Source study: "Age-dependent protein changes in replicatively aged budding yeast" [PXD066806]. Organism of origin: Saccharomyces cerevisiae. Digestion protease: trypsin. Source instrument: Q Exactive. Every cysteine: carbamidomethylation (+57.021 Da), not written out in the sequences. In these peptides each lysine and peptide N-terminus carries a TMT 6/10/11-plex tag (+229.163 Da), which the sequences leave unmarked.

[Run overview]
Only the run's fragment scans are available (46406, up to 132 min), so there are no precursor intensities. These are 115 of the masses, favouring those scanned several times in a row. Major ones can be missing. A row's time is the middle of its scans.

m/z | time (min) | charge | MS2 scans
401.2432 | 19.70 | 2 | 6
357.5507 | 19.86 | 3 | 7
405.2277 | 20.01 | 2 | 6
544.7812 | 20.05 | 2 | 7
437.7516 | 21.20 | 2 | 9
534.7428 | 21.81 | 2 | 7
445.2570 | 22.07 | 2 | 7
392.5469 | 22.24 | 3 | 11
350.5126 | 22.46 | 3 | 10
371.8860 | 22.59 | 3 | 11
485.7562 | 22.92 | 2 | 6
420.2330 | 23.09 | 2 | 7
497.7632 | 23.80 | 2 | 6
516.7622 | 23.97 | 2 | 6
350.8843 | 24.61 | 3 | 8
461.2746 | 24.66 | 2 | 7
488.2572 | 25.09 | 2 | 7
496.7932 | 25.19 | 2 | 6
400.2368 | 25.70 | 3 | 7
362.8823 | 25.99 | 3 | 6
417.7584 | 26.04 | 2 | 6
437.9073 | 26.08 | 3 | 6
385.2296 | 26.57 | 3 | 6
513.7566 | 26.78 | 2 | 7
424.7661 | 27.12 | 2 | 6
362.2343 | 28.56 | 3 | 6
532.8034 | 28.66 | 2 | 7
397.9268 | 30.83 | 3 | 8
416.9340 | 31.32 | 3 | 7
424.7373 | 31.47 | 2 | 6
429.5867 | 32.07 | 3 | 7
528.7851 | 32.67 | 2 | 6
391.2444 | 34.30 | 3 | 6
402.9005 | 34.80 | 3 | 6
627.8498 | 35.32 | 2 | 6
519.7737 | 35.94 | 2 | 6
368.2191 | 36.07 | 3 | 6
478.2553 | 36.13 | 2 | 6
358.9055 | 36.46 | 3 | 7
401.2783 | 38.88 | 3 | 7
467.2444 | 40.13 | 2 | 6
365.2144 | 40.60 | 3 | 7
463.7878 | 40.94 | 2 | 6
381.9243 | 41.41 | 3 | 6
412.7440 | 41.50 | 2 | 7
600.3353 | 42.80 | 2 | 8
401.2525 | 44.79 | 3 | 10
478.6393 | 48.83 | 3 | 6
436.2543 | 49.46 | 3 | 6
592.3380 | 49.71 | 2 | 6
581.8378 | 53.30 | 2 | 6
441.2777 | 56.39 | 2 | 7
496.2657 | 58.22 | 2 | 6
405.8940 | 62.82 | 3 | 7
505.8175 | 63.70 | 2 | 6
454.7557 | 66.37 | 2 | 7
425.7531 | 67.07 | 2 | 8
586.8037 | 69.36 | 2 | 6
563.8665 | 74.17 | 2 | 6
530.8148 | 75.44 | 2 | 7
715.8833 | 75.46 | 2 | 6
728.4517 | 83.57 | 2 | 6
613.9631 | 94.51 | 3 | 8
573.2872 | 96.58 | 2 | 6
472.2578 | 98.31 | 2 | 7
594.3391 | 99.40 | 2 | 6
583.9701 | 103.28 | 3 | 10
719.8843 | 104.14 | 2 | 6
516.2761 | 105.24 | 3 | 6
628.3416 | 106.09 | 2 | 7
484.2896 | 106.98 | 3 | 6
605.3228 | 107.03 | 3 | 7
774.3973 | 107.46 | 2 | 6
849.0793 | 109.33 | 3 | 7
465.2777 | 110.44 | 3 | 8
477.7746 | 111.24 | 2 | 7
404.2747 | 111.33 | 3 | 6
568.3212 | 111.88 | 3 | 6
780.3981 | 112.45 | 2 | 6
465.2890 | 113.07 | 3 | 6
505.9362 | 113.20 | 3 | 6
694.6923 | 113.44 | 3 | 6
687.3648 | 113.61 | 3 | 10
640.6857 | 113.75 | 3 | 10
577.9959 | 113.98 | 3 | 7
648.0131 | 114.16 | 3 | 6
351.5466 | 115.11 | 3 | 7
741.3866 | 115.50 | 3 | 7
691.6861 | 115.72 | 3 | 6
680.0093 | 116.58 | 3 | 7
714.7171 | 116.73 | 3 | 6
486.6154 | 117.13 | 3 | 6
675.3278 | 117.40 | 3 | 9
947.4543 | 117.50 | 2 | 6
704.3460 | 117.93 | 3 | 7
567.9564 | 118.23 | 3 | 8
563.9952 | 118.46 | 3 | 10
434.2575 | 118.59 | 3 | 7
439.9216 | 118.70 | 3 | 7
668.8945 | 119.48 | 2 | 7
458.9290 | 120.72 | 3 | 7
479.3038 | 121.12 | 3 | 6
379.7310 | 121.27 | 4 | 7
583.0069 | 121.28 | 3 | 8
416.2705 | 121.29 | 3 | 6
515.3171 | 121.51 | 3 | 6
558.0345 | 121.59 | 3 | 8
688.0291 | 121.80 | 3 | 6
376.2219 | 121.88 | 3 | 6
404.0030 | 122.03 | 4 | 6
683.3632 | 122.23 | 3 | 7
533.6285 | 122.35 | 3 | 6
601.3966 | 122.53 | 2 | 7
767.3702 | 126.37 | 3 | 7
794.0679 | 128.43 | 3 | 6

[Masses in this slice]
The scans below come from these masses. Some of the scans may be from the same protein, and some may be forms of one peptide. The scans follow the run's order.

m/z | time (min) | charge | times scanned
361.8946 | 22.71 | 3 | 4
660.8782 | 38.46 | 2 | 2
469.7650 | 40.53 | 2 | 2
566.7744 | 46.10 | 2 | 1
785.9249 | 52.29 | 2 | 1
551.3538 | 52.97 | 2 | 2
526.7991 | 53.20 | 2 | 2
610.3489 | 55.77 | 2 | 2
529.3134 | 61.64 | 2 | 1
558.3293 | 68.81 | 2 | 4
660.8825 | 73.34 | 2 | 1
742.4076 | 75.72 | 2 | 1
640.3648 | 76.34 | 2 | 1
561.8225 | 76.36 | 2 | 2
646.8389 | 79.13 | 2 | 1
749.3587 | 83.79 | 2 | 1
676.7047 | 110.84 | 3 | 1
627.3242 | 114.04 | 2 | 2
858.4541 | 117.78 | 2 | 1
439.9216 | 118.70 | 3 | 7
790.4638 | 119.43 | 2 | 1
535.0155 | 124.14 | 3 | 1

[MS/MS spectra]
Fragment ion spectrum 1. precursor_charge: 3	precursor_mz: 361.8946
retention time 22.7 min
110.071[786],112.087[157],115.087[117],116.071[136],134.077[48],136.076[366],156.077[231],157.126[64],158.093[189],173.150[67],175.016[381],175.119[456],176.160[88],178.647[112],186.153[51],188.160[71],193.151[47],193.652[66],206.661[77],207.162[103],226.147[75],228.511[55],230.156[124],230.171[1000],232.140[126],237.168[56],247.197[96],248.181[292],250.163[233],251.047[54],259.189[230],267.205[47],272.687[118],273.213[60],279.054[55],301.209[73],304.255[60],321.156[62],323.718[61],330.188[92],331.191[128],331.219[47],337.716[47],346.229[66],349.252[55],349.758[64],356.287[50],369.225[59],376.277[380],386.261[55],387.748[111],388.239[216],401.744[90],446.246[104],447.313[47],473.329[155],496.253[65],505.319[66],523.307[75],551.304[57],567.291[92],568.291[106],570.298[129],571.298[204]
Peak identities: no ion series assigned
Peptide: unknown

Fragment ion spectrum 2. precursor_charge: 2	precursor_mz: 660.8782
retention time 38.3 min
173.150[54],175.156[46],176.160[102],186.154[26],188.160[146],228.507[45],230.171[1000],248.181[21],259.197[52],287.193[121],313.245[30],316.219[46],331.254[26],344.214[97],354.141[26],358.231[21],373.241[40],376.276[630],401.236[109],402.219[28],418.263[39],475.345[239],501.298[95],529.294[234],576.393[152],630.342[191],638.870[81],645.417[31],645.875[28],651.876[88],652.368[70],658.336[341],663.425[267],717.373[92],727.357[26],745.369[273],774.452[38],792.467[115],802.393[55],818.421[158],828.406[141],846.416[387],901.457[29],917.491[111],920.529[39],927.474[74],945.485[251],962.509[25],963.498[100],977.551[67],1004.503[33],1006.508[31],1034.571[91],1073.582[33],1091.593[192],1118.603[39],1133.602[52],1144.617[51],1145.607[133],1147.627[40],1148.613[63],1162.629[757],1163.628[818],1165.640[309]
Peak identities: 376.276 y1 +K | 475.345 y2 +V | 576.393 y3 +T | 663.425 y4 +S | 792.467 y5 +E | 920.529 y6 +Q | 977.551 y7 +G | 1034.571 y8 +G | 287.193 b1 +G | 344.214 b2 +G | 401.236 b3 +G | 529.294 b4 +Q | 658.336 b5 +E | 745.369 b6 +S | 846.416 b7 +T | 945.485 b8 +V | 645.417 y4-H2O | 774.452 y5-H2O | 727.357 b6-H2O | 828.406 b7-H2O | 927.474 b8-H2O | 259.197 a1 | 316.219 a2 | 373.241 a3 | 501.298 a4 | 630.342 a5 | 717.373 a6 | 818.421 a7 | 917.491 a8 | 651.876 prec-H2O^2+ | 652.368 prec-NH3^2+ | 230.171 intact tag
Peptide: GGGQESTVK
Confidence: 99%

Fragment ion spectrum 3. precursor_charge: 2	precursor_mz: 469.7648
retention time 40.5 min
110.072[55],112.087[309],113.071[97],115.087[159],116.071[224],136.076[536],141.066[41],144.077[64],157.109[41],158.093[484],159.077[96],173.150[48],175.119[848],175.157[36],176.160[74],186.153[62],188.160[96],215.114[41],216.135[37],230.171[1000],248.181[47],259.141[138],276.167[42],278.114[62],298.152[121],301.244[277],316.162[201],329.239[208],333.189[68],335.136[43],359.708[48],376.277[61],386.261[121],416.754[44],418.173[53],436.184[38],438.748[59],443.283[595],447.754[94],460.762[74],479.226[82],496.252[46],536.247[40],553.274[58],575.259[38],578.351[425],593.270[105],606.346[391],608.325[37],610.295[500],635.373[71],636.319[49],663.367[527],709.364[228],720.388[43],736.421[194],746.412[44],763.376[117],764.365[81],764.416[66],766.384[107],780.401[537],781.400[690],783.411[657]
Peak identities: 175.119 y1 +R | 276.167 y2 +T | 333.189 y3 +G | 496.252 y4 +Y | 553.274 y5 +G | 610.295 y6 +G | 329.239 b1 +V | 386.261 b2 +G | 443.283 b3 +G | 606.346 b4 +Y | 663.367 b5 +G | 764.416 b6 +T | 157.109 y1-H2O | 158.093 y1-NH3 | 259.141 y2-NH3 | 316.162 y3-NH3 | 479.226 y4-NH3 | 536.247 y5-NH3 | 593.270 y6-NH3 | 746.412 b6-H2O | 301.244 a1 | 578.351 a4 | 635.373 a5 | 736.421 a6 | 460.762 prec-H2O^2+ | 141.066 int. GT-H2O | 159.077 int. GT | 278.114 int. GGY | 335.136 int. GGYG | 112.087 imm(R-NH3) | 136.076 imm(Y) | 230.171 intact tag
Peptide: VGGYGTR
Confidence: 99%

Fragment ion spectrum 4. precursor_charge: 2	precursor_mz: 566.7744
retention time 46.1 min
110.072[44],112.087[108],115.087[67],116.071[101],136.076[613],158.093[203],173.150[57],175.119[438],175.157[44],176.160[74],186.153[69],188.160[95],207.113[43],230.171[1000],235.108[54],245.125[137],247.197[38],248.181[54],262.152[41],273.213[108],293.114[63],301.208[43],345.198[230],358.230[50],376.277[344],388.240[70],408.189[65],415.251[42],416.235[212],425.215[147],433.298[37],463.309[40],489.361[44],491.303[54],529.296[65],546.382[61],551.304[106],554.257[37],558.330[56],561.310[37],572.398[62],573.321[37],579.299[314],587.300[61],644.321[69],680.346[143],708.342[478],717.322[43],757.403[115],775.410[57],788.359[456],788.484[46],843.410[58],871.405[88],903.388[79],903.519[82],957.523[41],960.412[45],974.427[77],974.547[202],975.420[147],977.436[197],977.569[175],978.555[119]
Peak identities: 175.119 y1 +R | 262.152 y2 +S | 425.215 y3 +Y | 554.257 y4 +E | 717.322 y5 +Y | 788.359 y6 +A | 345.198 b1 +D | 416.235 b2 +A | 579.299 b3 +Y | 708.342 b4 +E | 871.405 b5 +Y | 158.093 y1-NH3 | 245.125 y2-NH3 | 408.189 y3-NH3 | 388.240 a2 | 551.304 a3 | 680.346 a4 | 843.410 a5 | 207.113 int. AY-CO | 235.108 int. AY | 293.114 int. YE | 112.087 imm(R-NH3) | 136.076 imm(Y) | 230.171 intact tag
Peptide: DAYEYSR
Confidence: 99%

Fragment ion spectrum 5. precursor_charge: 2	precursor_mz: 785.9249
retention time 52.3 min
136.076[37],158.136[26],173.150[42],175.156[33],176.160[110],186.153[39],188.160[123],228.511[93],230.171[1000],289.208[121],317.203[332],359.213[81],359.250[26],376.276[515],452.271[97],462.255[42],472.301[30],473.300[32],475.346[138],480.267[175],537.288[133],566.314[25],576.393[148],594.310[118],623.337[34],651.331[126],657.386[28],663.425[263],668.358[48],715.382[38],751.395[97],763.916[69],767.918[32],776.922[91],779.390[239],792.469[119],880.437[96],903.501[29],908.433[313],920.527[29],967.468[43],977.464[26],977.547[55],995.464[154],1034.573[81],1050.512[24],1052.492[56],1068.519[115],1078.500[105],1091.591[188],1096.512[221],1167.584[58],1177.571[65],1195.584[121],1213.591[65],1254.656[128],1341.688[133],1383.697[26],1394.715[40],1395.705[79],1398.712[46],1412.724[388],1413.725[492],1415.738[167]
Compared with scan 2, this peptide measures about 250.09 Da heavier. The peaks in common include that scan's y1, y2, y3, y4, y5, y6, y7 and y8. Moved by the same mass: that scan's b1 to 537.288 (b3 here), b2 to 594.310 (b4 here), b3 to 651.331 (b5 here), b4 to 779.390 (b6 here), b5 to 908.433 (b7 here).
Peak identities: 376.276 y1 +K | 475.346 y2 +V | 576.393 y3 +T | 663.425 y4 +S | 792.469 y5 +E | 920.527 y6 +Q | 977.547 y7 +G | 1034.573 y8 +G | 1091.591 y9 +G | 1254.656 y10 +Y | 317.203 b1 +S | 480.267 b2 +Y | 537.288 b3 +G | 594.310 b4 +G | 651.331 b5 +G | 779.390 b6 +Q | 908.433 b7 +E | 995.464 b8 +S | 1096.512 b9 +T | 1195.584 b10 +V | 359.250 y1-NH3 | 903.501 y6-NH3 | 462.255 b2-H2O | 1078.500 b9-H2O | 1177.571 b10-H2O | 289.208 a1 | 452.271 a2 | 566.314 a4 | 623.337 a5 | 751.395 a6 | 880.437 a7 | 967.468 a8 | 1068.519 a9 | 1167.584 a10 | 776.922 prec-H2O^2+ | 136.076 imm(Y) | 230.171 intact tag
Peptide: SYGGGQESTVK
Confidence: 99%

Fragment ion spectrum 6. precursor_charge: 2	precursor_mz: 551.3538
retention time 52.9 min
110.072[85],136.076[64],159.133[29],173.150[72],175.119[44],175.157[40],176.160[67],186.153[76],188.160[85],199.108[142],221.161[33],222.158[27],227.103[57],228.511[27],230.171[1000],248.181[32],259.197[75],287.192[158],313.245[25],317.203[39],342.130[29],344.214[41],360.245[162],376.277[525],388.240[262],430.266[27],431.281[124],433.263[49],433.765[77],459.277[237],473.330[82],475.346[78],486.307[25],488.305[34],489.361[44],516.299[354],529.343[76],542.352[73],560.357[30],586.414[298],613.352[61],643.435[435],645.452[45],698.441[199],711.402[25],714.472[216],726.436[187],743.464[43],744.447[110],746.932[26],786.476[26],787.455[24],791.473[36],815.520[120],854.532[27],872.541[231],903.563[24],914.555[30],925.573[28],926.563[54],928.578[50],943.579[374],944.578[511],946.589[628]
Peak identities: 376.277 y1 +K | 489.361 y2 +L | 586.414 y3 +P | 643.435 y4 +G | 714.472 y5 +A | 815.520 y6 +T | 287.192 b1 +G | 388.240 b2 +T | 459.277 b3 +A | 516.299 b4 +G | 613.352 b5 +P | 726.436 b6 +L | 259.197 a1 | 360.245 a2 | 431.281 a3 | 488.305 a4 | 698.441 a6 | 542.352 prec-H2O^2+ | 230.171 intact tag
Peptide: GTAGPLK
Confidence: 99%

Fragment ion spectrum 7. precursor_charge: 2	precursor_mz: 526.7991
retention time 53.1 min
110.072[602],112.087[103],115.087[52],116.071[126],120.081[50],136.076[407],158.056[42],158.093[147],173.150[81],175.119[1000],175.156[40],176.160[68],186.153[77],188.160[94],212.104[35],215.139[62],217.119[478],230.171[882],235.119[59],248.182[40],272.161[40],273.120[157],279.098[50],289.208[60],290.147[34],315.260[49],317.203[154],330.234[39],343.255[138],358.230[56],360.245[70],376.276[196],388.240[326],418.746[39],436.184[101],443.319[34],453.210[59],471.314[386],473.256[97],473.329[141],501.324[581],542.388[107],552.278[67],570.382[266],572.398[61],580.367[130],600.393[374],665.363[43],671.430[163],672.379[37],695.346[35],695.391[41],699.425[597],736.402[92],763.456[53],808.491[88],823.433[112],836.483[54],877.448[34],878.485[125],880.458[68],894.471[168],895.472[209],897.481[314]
Peak identities: 175.119 y1 +R | 290.147 y2 +D | 453.210 y3 +Y | 552.278 y4 +V | 665.363 y5 +I | 736.402 y6 +A | 317.203 b1 +S | 388.240 b2 +A | 501.324 b3 +I | 600.393 b4 +V | 763.456 b5 +Y | 878.485 b6 +D | 158.093 y1-NH3 | 273.120 y2-NH3 | 436.184 y3-NH3 | 289.208 a1 | 360.245 a2 | 473.329 a3 | 572.398 a4 | 112.087 imm(R-NH3) | 136.076 imm(Y) | 230.171 intact tag
Peptide: SAIVYDR
Confidence: 99%

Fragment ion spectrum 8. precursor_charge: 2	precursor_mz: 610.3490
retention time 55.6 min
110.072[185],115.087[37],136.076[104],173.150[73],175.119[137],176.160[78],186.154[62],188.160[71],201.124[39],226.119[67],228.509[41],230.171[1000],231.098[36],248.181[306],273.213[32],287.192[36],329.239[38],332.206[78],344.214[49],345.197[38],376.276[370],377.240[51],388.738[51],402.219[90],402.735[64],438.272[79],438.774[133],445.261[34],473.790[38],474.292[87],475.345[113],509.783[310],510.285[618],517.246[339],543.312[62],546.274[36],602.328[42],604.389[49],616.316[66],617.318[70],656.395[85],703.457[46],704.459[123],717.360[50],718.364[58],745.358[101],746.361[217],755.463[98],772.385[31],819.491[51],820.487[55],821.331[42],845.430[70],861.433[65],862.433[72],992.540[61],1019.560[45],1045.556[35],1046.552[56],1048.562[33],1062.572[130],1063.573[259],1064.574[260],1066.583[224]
Peak identities: 376.276 y1 +K | 475.345 y2 +V | 604.389 y3 +E | 703.457 y4 +V | 287.192 b1 +G | 402.219 b2 +D | 517.246 b3 +D | 616.316 b4 +V | 745.358 b5 +E | 717.360 a5 | 230.171 intact tag
Peptide: GDDVEVK
Confidence: 99%

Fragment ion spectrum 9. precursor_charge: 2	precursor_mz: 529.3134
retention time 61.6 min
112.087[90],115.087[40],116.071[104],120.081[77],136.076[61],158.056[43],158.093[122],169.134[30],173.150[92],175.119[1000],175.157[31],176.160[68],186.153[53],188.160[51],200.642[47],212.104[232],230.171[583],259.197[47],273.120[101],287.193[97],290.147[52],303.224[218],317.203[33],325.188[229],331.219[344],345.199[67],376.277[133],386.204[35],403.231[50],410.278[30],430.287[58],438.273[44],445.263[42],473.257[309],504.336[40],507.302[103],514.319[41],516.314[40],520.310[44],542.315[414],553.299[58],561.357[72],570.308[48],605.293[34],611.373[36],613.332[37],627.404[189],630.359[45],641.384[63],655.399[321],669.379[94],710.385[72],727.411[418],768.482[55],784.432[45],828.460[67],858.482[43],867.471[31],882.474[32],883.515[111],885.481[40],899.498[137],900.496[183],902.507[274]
Peak identities: 175.119 y1 +R | 290.147 y2 +D | 403.231 y3 +I | 516.314 y4 +L | 630.359 y5 +N | 727.411 y6 +P | 331.219 b1 +T | 542.315 b3 +PN | 655.399 b4 +L | 768.482 b5 +I | 883.515 b6 +D | 158.093 y1-NH3 | 273.120 y2-NH3 | 386.204 y3-NH3 | 613.332 y5-NH3 | 710.385 y6-NH3 | 303.224 a1 | 514.319 a3 | 627.404 a4 | 520.310 prec-H2O^2+ | 212.104 int. PN | 325.188 int. PNL | 438.273 int. PNLI | 553.299 int. PNLID | 112.087 imm(R-NH3) | 230.171 intact tag
Peptide: TPNLIDR
Confidence: 99%

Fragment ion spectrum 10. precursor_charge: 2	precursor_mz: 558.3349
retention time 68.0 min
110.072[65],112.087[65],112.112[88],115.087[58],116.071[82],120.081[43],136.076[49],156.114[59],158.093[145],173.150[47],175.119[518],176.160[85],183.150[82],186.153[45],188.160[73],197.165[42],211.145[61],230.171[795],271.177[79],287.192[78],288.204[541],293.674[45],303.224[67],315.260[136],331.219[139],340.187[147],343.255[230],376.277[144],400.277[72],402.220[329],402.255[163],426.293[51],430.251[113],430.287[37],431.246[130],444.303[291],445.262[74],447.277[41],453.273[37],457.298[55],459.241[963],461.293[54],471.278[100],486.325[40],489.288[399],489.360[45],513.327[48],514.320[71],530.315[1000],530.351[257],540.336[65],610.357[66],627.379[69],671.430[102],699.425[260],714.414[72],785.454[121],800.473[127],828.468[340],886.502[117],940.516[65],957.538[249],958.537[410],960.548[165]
Peak identities: 175.119 y1 +R | 288.204 y2 +L | 627.379 y5 +PLE | 714.414 y6 +S | 785.454 y7 +A | 331.219 b1 +T | 402.255 b2 +A | 489.288 b3 +S | 699.425 b5 +PL | 828.468 b6 +E | 158.093 y1-NH3 | 271.177 y2-NH3 | 610.357 y5-NH3 | 471.278 b3-H2O | 303.224 a1 | 461.293 a3 | 671.430 a5 | 800.473 a6 | 340.187 int. PLE | 453.273 int. PLEL | 112.087 imm(R-NH3) | 230.171 intact tag
Peptide: TASPLELR
Confidence: 99%

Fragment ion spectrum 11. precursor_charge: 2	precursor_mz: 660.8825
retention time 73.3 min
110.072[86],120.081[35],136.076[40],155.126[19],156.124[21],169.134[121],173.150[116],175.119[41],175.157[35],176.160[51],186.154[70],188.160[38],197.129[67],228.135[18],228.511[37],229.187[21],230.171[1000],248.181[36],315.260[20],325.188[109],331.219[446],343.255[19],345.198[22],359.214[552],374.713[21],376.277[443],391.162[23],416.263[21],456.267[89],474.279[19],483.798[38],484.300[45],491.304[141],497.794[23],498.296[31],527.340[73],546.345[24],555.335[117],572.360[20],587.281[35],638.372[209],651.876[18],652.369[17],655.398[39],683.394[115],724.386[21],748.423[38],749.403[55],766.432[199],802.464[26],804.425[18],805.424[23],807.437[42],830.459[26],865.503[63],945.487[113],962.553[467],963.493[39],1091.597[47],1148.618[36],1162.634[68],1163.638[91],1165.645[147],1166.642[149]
Peak identities: 376.277 y1 +K | 491.304 y2 +D | 638.372 y3 +F | 766.432 y4 +Q | 865.503 y5 +V | 962.553 y6 +P | 359.214 b1 +E | 456.267 b2 +P | 555.335 b3 +V | 683.394 b4 +Q | 830.459 b5 +F | 945.487 b6 +D | 474.279 y2-NH3 | 748.423 y4-H2O | 749.403 y4-NH3 | 374.713 y4-H2O^2+ | 331.219 a1 | 527.340 a3 | 655.398 a4 | 802.464 a5 | 651.876 prec-H2O^2+ | 652.369 prec-NH3^2+ | 169.134 int. PV-CO | 197.129 int. PV | 228.135 int. VQ | 325.188 int. PVQ | 391.162 int. QFD | 587.281 int. PVQFD | 120.081 imm(F) | 230.171 intact tag
Peptide: EPVQFDK
Confidence: 99%

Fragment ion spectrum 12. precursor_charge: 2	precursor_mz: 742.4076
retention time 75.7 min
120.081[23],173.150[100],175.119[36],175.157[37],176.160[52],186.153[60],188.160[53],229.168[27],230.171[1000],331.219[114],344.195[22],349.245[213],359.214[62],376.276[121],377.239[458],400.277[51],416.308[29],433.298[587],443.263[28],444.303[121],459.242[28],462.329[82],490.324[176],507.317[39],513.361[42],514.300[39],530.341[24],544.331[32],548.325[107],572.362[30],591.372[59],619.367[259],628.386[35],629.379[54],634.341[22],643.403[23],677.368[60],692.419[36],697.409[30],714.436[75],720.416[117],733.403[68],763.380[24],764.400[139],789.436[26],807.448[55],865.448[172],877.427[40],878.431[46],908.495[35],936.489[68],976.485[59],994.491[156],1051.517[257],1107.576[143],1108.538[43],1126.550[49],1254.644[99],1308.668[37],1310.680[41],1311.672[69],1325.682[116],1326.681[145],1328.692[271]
Peak identities: 376.276 y1 +K | 433.298 y2 +G | 548.325 y3 +D | 677.368 y4 +E | 764.400 y5 +S | 865.448 y6 +T | 994.491 y7 +E | 1107.576 y8 +I | 377.239 b1 +F | 490.324 b2 +I | 619.367 b3 +E | 720.416 b4 +T | 807.448 b5 +S | 936.489 b6 +E | 1051.517 b7 +D | 1108.538 b8 +G | 976.485 y7-H2O | 789.436 b5-H2O | 349.245 a1 | 462.329 a2 | 591.372 a3 | 692.419 a4 | 908.495 a6 | 733.403 prec-H2O^2+ | 120.081 imm(F) | 230.171 intact tag
Peptide: FIETSEDGK
Confidence: 99%

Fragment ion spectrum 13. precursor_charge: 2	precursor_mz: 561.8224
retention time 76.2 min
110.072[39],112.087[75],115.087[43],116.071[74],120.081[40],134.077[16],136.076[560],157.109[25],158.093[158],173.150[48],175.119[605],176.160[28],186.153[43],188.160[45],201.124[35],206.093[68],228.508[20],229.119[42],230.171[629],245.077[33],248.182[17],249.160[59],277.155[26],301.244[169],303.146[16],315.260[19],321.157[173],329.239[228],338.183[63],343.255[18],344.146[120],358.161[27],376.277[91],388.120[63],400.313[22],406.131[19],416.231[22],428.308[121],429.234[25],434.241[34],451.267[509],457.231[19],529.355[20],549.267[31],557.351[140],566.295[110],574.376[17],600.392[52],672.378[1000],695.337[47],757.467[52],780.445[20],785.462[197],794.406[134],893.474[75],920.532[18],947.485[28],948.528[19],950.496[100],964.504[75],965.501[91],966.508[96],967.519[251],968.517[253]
Peak identities: 175.119 y1 +R | 338.183 y2 +Y | 451.267 y3 +L | 566.295 y4 +D | 695.337 y5 +E | 794.406 y6 +V | 329.239 b1 +V | 428.308 b2 +V | 557.351 b3 +E | 672.378 b4 +D | 785.462 b5 +L | 948.528 b6 +Y | 157.109 y1-H2O | 158.093 y1-NH3 | 321.157 y2-NH3 | 434.241 y3-NH3 | 549.267 y4-NH3 | 301.244 a1 | 400.313 a2 | 529.355 a3 | 757.467 a5 | 920.532 a6 | 201.124 int. VE-CO | 229.119 int. VE | 245.077 int. ED | 249.160 int. LY-CO | 277.155 int. LY | 344.146 int. VED | 358.161 int. EDL | 457.231 int. VEDL | 112.087 imm(R-NH3) | 136.076 imm(Y) | 230.171 intact tag
Peptide: VVEDLYR
Confidence: 99%

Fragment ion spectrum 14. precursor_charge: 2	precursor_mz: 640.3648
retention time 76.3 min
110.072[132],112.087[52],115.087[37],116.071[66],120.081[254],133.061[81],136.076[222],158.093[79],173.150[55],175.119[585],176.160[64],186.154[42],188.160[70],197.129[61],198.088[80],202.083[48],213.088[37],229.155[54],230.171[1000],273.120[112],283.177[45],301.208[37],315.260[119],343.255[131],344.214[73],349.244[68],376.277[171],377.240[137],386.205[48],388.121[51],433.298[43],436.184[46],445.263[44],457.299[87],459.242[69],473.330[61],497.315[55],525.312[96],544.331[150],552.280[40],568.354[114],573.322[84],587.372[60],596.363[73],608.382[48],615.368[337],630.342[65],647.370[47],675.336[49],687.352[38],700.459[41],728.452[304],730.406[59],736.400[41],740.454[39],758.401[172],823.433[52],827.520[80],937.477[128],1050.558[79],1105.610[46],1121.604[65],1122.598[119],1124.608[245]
Relative to scan 7, this peptide measures about 227.13 Da heavier. The peaks in common include scan 7's y1, y4 and y6. Moved by the same mass: that scan's b1 to 544.331 (b3 here), b2 to 615.368 (b4 here), b3 to 728.452 (b5 here), b4 to 827.520 (b6 here), b6 to 1105.610 (b8 here).
Peak identities: 175.119 y1 +R | 552.280 y4 +VYD | 736.400 y6 +AI | 823.433 y7 +S | 937.477 y8 +N | 343.255 b1 +L | 457.299 b2 +N | 544.331 b3 +S | 615.368 b4 +A | 728.452 b5 +I | 827.520 b6 +V | 1105.610 b8 +YD | 158.093 y1-NH3 | 273.120 y2-NH3 | 436.184 y3-NH3 | 315.260 a1 | 587.372 a4 | 700.459 a5 | 386.205 int. NSAI | 112.087 imm(R-NH3) | 136.076 imm(Y) | 230.171 intact tag
Peptide: LNSAIVYDR
Confidence: 99%

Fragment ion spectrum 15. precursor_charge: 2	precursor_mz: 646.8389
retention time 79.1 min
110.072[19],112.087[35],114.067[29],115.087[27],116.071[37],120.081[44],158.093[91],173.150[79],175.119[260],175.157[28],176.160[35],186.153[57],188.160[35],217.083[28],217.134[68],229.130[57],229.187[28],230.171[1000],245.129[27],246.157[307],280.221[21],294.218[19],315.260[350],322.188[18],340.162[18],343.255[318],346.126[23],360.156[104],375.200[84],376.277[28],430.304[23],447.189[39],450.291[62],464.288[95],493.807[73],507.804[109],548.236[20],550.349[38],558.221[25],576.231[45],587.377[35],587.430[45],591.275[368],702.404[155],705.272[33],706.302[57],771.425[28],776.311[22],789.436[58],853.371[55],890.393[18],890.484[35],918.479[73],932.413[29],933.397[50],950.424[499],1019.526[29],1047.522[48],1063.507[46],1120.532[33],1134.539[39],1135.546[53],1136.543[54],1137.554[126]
Peak identities: 175.119 y1 +R | 246.157 y2 +A | 375.200 y3 +E | 591.275 y5 +SE | 706.302 y6 +D | 853.371 y7 +F | 950.424 y8 +P | 343.255 b1 +L | 587.377 b3 +PF | 702.404 b4 +D | 789.436 b5 +S | 918.479 b6 +E | 1047.522 b7 +E | 158.093 y1-NH3 | 229.130 y2-NH3 | 932.413 y8-H2O | 933.397 y8-NH3 | 771.425 b5-H2O | 315.260 a1 | 890.484 a6 | 1019.526 a7 | 217.083 int. SE | 217.134 int. PF-CO | 245.129 int. PF | 346.126 int. SEE | 360.156 int. PFD | 447.189 int. PFDS | 576.231 int. PFDSE | 705.272 int. PFDSEE | 112.087 imm(R-NH3) | 120.081 imm(F) | 230.171 intact tag
Peptide: LPFDSEEAR
Confidence: 99%

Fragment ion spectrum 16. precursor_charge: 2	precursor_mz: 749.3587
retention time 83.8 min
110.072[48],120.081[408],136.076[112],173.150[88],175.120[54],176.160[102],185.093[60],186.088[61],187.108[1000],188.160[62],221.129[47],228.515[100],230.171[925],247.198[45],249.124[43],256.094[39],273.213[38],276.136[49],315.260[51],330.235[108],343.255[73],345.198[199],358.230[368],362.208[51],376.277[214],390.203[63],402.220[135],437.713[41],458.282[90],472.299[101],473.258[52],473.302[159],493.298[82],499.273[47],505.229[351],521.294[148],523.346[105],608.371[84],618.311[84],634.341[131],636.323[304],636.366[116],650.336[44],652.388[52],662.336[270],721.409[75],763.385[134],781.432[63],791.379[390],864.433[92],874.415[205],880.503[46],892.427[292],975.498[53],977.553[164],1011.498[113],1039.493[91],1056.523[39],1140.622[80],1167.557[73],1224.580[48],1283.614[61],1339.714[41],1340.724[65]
Peak identities: 187.108 y2 +PA | 345.198 b1 +D | 402.220 b2 +G | 499.273 b3 +P | 662.336 b4 +Y | 791.379 b5 +E | 892.427 b6 +T | 1039.493 b7 +F | 1167.557 b8 +Q | 1224.580 b9 +G | 874.415 b6-H2O | 634.341 a4 | 763.385 a5 | 864.433 a6 | 1011.498 a7 | 120.081 imm(F) | 136.076 imm(Y) | 230.171 intact tag
Peptide: DGPYETFQGSPA
Confidence: 99%

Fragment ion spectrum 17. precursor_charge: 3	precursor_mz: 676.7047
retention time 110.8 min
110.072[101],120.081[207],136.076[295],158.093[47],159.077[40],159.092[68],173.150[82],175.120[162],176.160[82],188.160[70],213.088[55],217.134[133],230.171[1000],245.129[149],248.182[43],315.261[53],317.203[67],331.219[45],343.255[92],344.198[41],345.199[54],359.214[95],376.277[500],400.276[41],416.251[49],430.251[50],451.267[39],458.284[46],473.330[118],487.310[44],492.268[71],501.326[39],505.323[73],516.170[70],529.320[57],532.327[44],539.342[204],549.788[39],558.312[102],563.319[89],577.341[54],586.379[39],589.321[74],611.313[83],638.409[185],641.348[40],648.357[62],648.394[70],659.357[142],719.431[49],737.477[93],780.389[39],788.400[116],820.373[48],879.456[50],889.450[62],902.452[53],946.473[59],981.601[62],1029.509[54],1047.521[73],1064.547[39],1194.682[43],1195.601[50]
Peak identities: 376.277 y1 +K | 539.342 y2 +Y | 638.409 y3 +V | 737.477 y4 +V | 981.601 y6 +PF | 359.214 b1 +E | 430.251 b2 +A | 558.312 b3 +Q | 659.357 b4 +T | 788.400 b5 +E | 889.450 b6 +T | 946.473 b7 +G | 1047.521 b8 +T | 641.348 b4-H2O | 1029.509 b8-H2O | 331.219 a1 | 344.198 int. PFV | 120.081 imm(F) | 136.076 imm(Y) | 230.171 intact tag
Peptide: EAQTETGTPFVVYK
Confidence: 99%

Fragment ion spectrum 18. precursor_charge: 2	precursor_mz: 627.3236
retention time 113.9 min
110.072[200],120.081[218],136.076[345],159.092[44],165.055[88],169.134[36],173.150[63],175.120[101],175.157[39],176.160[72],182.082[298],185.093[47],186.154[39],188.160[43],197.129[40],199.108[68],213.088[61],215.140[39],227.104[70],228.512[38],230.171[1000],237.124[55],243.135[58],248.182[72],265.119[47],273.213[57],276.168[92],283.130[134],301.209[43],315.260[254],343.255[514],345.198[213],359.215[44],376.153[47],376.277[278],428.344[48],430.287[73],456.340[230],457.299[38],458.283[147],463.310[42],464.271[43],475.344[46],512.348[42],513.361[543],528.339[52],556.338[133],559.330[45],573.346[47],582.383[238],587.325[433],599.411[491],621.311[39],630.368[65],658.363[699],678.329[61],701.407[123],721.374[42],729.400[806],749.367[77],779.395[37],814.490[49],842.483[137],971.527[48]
Peak identities: 182.082 y1 +Y | 283.130 y2 +T | 345.198 b1 +D | 458.283 b2 +I | 587.325 b3 +E | 658.363 b4 +A | 729.400 b5 +A | 842.483 b6 +L | 971.527 b7 +E | 265.119 y2-H2O | 430.287 a2 | 559.330 a3 | 630.368 a4 | 701.407 a5 | 814.490 a6 | 136.076 imm(Y) | 230.171 intact tag
Peptide: DIEAALETY
Confidence: 99%

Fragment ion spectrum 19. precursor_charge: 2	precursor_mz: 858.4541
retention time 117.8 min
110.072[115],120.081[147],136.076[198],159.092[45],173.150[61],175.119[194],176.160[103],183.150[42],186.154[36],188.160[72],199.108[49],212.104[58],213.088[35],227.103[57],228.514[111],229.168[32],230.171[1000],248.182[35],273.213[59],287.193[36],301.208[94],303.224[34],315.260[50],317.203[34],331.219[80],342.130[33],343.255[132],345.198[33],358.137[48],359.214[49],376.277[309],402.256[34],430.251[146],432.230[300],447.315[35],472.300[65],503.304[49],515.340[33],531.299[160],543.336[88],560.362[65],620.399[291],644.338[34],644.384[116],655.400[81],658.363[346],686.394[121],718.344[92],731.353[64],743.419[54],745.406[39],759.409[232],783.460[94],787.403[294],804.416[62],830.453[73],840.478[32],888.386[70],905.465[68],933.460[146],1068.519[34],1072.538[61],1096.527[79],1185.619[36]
Peak identities: 376.277 y1 +K | 620.399 y3 +PF | 783.460 y4 +Y | 1072.538 y6 +CE | 1185.619 y7 +I | 317.203 b1 +S | 432.230 b2 +D | 531.299 b3 +V | 644.384 b4 +I | 804.416 b5 +C | 933.460 b6 +E | 1096.527 b7 +Y | 503.304 a3 | 905.465 a6 | 1068.519 a7 | 120.081 imm(F) | 136.076 imm(Y) | 230.171 intact tag
Peptide: SDVICEYPFK
Confidence: 99%

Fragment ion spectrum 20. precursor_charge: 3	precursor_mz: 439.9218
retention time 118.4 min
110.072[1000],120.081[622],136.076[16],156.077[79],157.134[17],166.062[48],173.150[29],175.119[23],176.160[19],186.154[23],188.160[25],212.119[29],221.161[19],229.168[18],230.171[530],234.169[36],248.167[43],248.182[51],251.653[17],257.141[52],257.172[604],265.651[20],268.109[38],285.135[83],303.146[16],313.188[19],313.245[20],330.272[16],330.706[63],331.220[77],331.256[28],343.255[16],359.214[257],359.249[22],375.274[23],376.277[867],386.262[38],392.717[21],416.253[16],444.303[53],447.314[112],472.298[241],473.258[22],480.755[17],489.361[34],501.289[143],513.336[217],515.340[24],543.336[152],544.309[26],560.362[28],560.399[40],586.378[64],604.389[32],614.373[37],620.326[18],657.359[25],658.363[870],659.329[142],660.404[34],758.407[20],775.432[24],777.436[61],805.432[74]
Peak identities: 376.277 y1 +K | 513.336 y2 +H | 257.172 y2^2+ | 660.404 y3 +F | 330.706 y3^2+ | 775.432 y4 +D | 359.214 b1 +E | 472.298 b2 +L | 543.336 b3 +A | 658.363 b4 +D | 805.432 b5 +F | 359.249 y1-NH3 | 758.407 y4-NH3 | 331.220 a1 | 444.303 a2 | 515.340 a3 | 777.436 a5 | 257.141 int. FH-CO | 285.135 int. FH | 110.072 imm(H) | 120.081 imm(F) | 230.171 intact tag
Peptide: ELADFHK
Confidence: 99%

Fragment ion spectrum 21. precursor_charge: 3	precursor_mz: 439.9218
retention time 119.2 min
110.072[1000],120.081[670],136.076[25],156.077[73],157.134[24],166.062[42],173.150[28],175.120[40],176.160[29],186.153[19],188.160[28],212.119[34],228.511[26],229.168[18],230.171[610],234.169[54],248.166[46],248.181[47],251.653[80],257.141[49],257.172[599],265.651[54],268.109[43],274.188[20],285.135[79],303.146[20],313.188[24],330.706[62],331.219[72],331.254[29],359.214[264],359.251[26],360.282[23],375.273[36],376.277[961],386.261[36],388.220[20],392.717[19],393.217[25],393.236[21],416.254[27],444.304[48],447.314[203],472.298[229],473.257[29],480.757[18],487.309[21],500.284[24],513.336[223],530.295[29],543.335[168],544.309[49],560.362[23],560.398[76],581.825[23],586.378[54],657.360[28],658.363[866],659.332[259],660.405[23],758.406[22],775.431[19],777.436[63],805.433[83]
The same precursor as scan 20. Shared peaks include scan 20's b4, b5, y1, y2, y2^2+, y3, y3^2+ and y4.
Peak identities: 376.277 y1 +K | 513.336 y2 +H | 257.172 y2^2+ | 660.405 y3 +F | 330.706 y3^2+ | 775.431 y4 +D | 388.220 y4^2+ | 359.214 b1 +E | 472.298 b2 +L | 543.335 b3 +A | 658.363 b4 +D | 805.433 b5 +F | 359.251 y1-NH3 | 758.406 y4-NH3 | 331.219 a1 | 444.304 a2 | 777.436 a5 | 257.141 int. FH-CO | 285.135 int. FH | 110.072 imm(H) | 120.081 imm(F) | 230.171 intact tag
Peptide: ELADFHK
Confidence: 99%

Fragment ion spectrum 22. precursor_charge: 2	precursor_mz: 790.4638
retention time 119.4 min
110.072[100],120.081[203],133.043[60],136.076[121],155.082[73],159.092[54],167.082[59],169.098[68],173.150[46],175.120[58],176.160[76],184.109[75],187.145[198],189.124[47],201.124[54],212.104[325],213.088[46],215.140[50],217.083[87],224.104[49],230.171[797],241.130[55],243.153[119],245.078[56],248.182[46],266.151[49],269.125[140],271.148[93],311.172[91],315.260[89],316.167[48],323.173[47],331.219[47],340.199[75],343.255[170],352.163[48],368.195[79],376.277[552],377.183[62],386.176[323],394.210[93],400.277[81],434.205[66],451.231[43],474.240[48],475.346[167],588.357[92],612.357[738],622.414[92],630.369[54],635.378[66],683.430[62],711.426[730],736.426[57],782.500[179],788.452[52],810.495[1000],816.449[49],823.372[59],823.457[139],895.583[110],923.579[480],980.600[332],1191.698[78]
Peak identities: 189.124 y2 +IG | 343.255 b1 +I | 400.277 b2 +G | 612.357 b4 +PD | 711.426 b5 +V | 810.495 b6 +V | 923.579 b7 +I | 980.600 b8 +G | 1191.698 b10 +PN | 315.260 a1 | 683.430 a5 | 782.500 a6 | 895.583 a7 | 269.125 int. GPN | 311.172 int. PNV | 368.195 int. GPNV | 230.171 intact tag
Peptide: IGPDVVIGPNVTIG
Confidence: 99%

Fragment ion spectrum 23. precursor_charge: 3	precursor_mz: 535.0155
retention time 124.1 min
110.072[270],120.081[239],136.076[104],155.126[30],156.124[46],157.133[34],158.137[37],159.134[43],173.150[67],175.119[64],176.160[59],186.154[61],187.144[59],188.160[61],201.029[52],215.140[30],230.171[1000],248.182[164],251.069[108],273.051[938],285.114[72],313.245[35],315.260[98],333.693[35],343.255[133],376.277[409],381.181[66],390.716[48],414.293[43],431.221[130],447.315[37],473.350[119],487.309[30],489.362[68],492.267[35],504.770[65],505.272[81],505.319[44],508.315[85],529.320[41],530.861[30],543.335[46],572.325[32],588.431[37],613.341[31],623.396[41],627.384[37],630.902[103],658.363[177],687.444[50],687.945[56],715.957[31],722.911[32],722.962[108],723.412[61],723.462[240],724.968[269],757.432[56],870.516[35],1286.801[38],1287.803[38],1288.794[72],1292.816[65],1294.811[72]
Peak identities: 376.277 y1 +K | 473.350 y4^2+ +VLK | 530.861 y5^2+ +D | 630.902 y7^2+ +AE | 343.255 b1 +L | 414.293 b2 +A | 543.335 b3 +E | 658.363 b4 +D | 757.432 b5 +V | 870.516 b6 +L | 315.260 a1 | 230.171 intact tag
Peptide: LAEDVLKK
Confidence: 95%

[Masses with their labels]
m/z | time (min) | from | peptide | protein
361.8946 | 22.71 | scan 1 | not assigned | -
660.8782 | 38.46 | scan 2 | GGGQESTVK | YCP4
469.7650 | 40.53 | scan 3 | VGGYGTR | PSA1
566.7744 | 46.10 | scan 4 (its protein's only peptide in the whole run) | DAYEYSR | TAF10 (rests on one peptide)
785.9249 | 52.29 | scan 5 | SYGGGQESTVK | YCP4
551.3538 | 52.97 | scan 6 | GTAGPLK | PSA1
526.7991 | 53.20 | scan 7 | SAIVYDR | RNR1 (or a close relative)
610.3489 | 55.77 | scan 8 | GDDVEVK | PSA1
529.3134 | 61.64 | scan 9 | TPNLIDR | PSA1
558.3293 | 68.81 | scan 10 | TASPLELR | YCP4
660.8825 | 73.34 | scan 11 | EPVQFDK | RNR1 (or a close relative)
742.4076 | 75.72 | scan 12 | FIETSEDGK | RNR1
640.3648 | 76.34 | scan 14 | LNSAIVYDR | RNR1 (or a close relative)
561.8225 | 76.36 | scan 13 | VVEDLYR | RNR1
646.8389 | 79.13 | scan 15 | LPFDSEEAR | RNR1
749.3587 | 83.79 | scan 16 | DGPYETFQGSPA | RNR1
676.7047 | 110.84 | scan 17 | EAQTETGTPFVVYK | RNR1
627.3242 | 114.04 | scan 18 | DIEAALETY | RNR1
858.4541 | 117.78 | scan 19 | SDVICEYPFK | PSA1
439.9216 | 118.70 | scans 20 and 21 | ELADFHK | PSA1
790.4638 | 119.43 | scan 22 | IGPDVVIGPNVTIG | PSA1
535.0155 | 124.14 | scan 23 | LAEDVLKK | PSA1

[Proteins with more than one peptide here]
- Scans 2, 5 and 10: 3 peptides of Flavoprotein-like protein YCP4 (YCP4, P25349). These scans cover residues 117-127 and 177-184 of its 247 residues.
- Scans 3, 6, 8, 9, 19, 20, 21, 22 and 23: 8 peptides of Mannose-1-phosphate guanyltransferase (PSA1, P41940). These scans cover residues 7-13, 85-99, 109-125, 153-159, 269-282 and 328-334 of its 361 residues.
- Scans 7, 11, 12, 13, 14, 15, 16, 17 and 18: 9 peptides of Ribonucleoside-diphosphate reductase large chain 1 (RNR1, P21524). These scans cover residues 11-17, 97-103, 131-139, 182-190, 394-407, 453-461, 521-529 and 554-565 of its 888 residues. 3 of the peptides could also come from a close relative.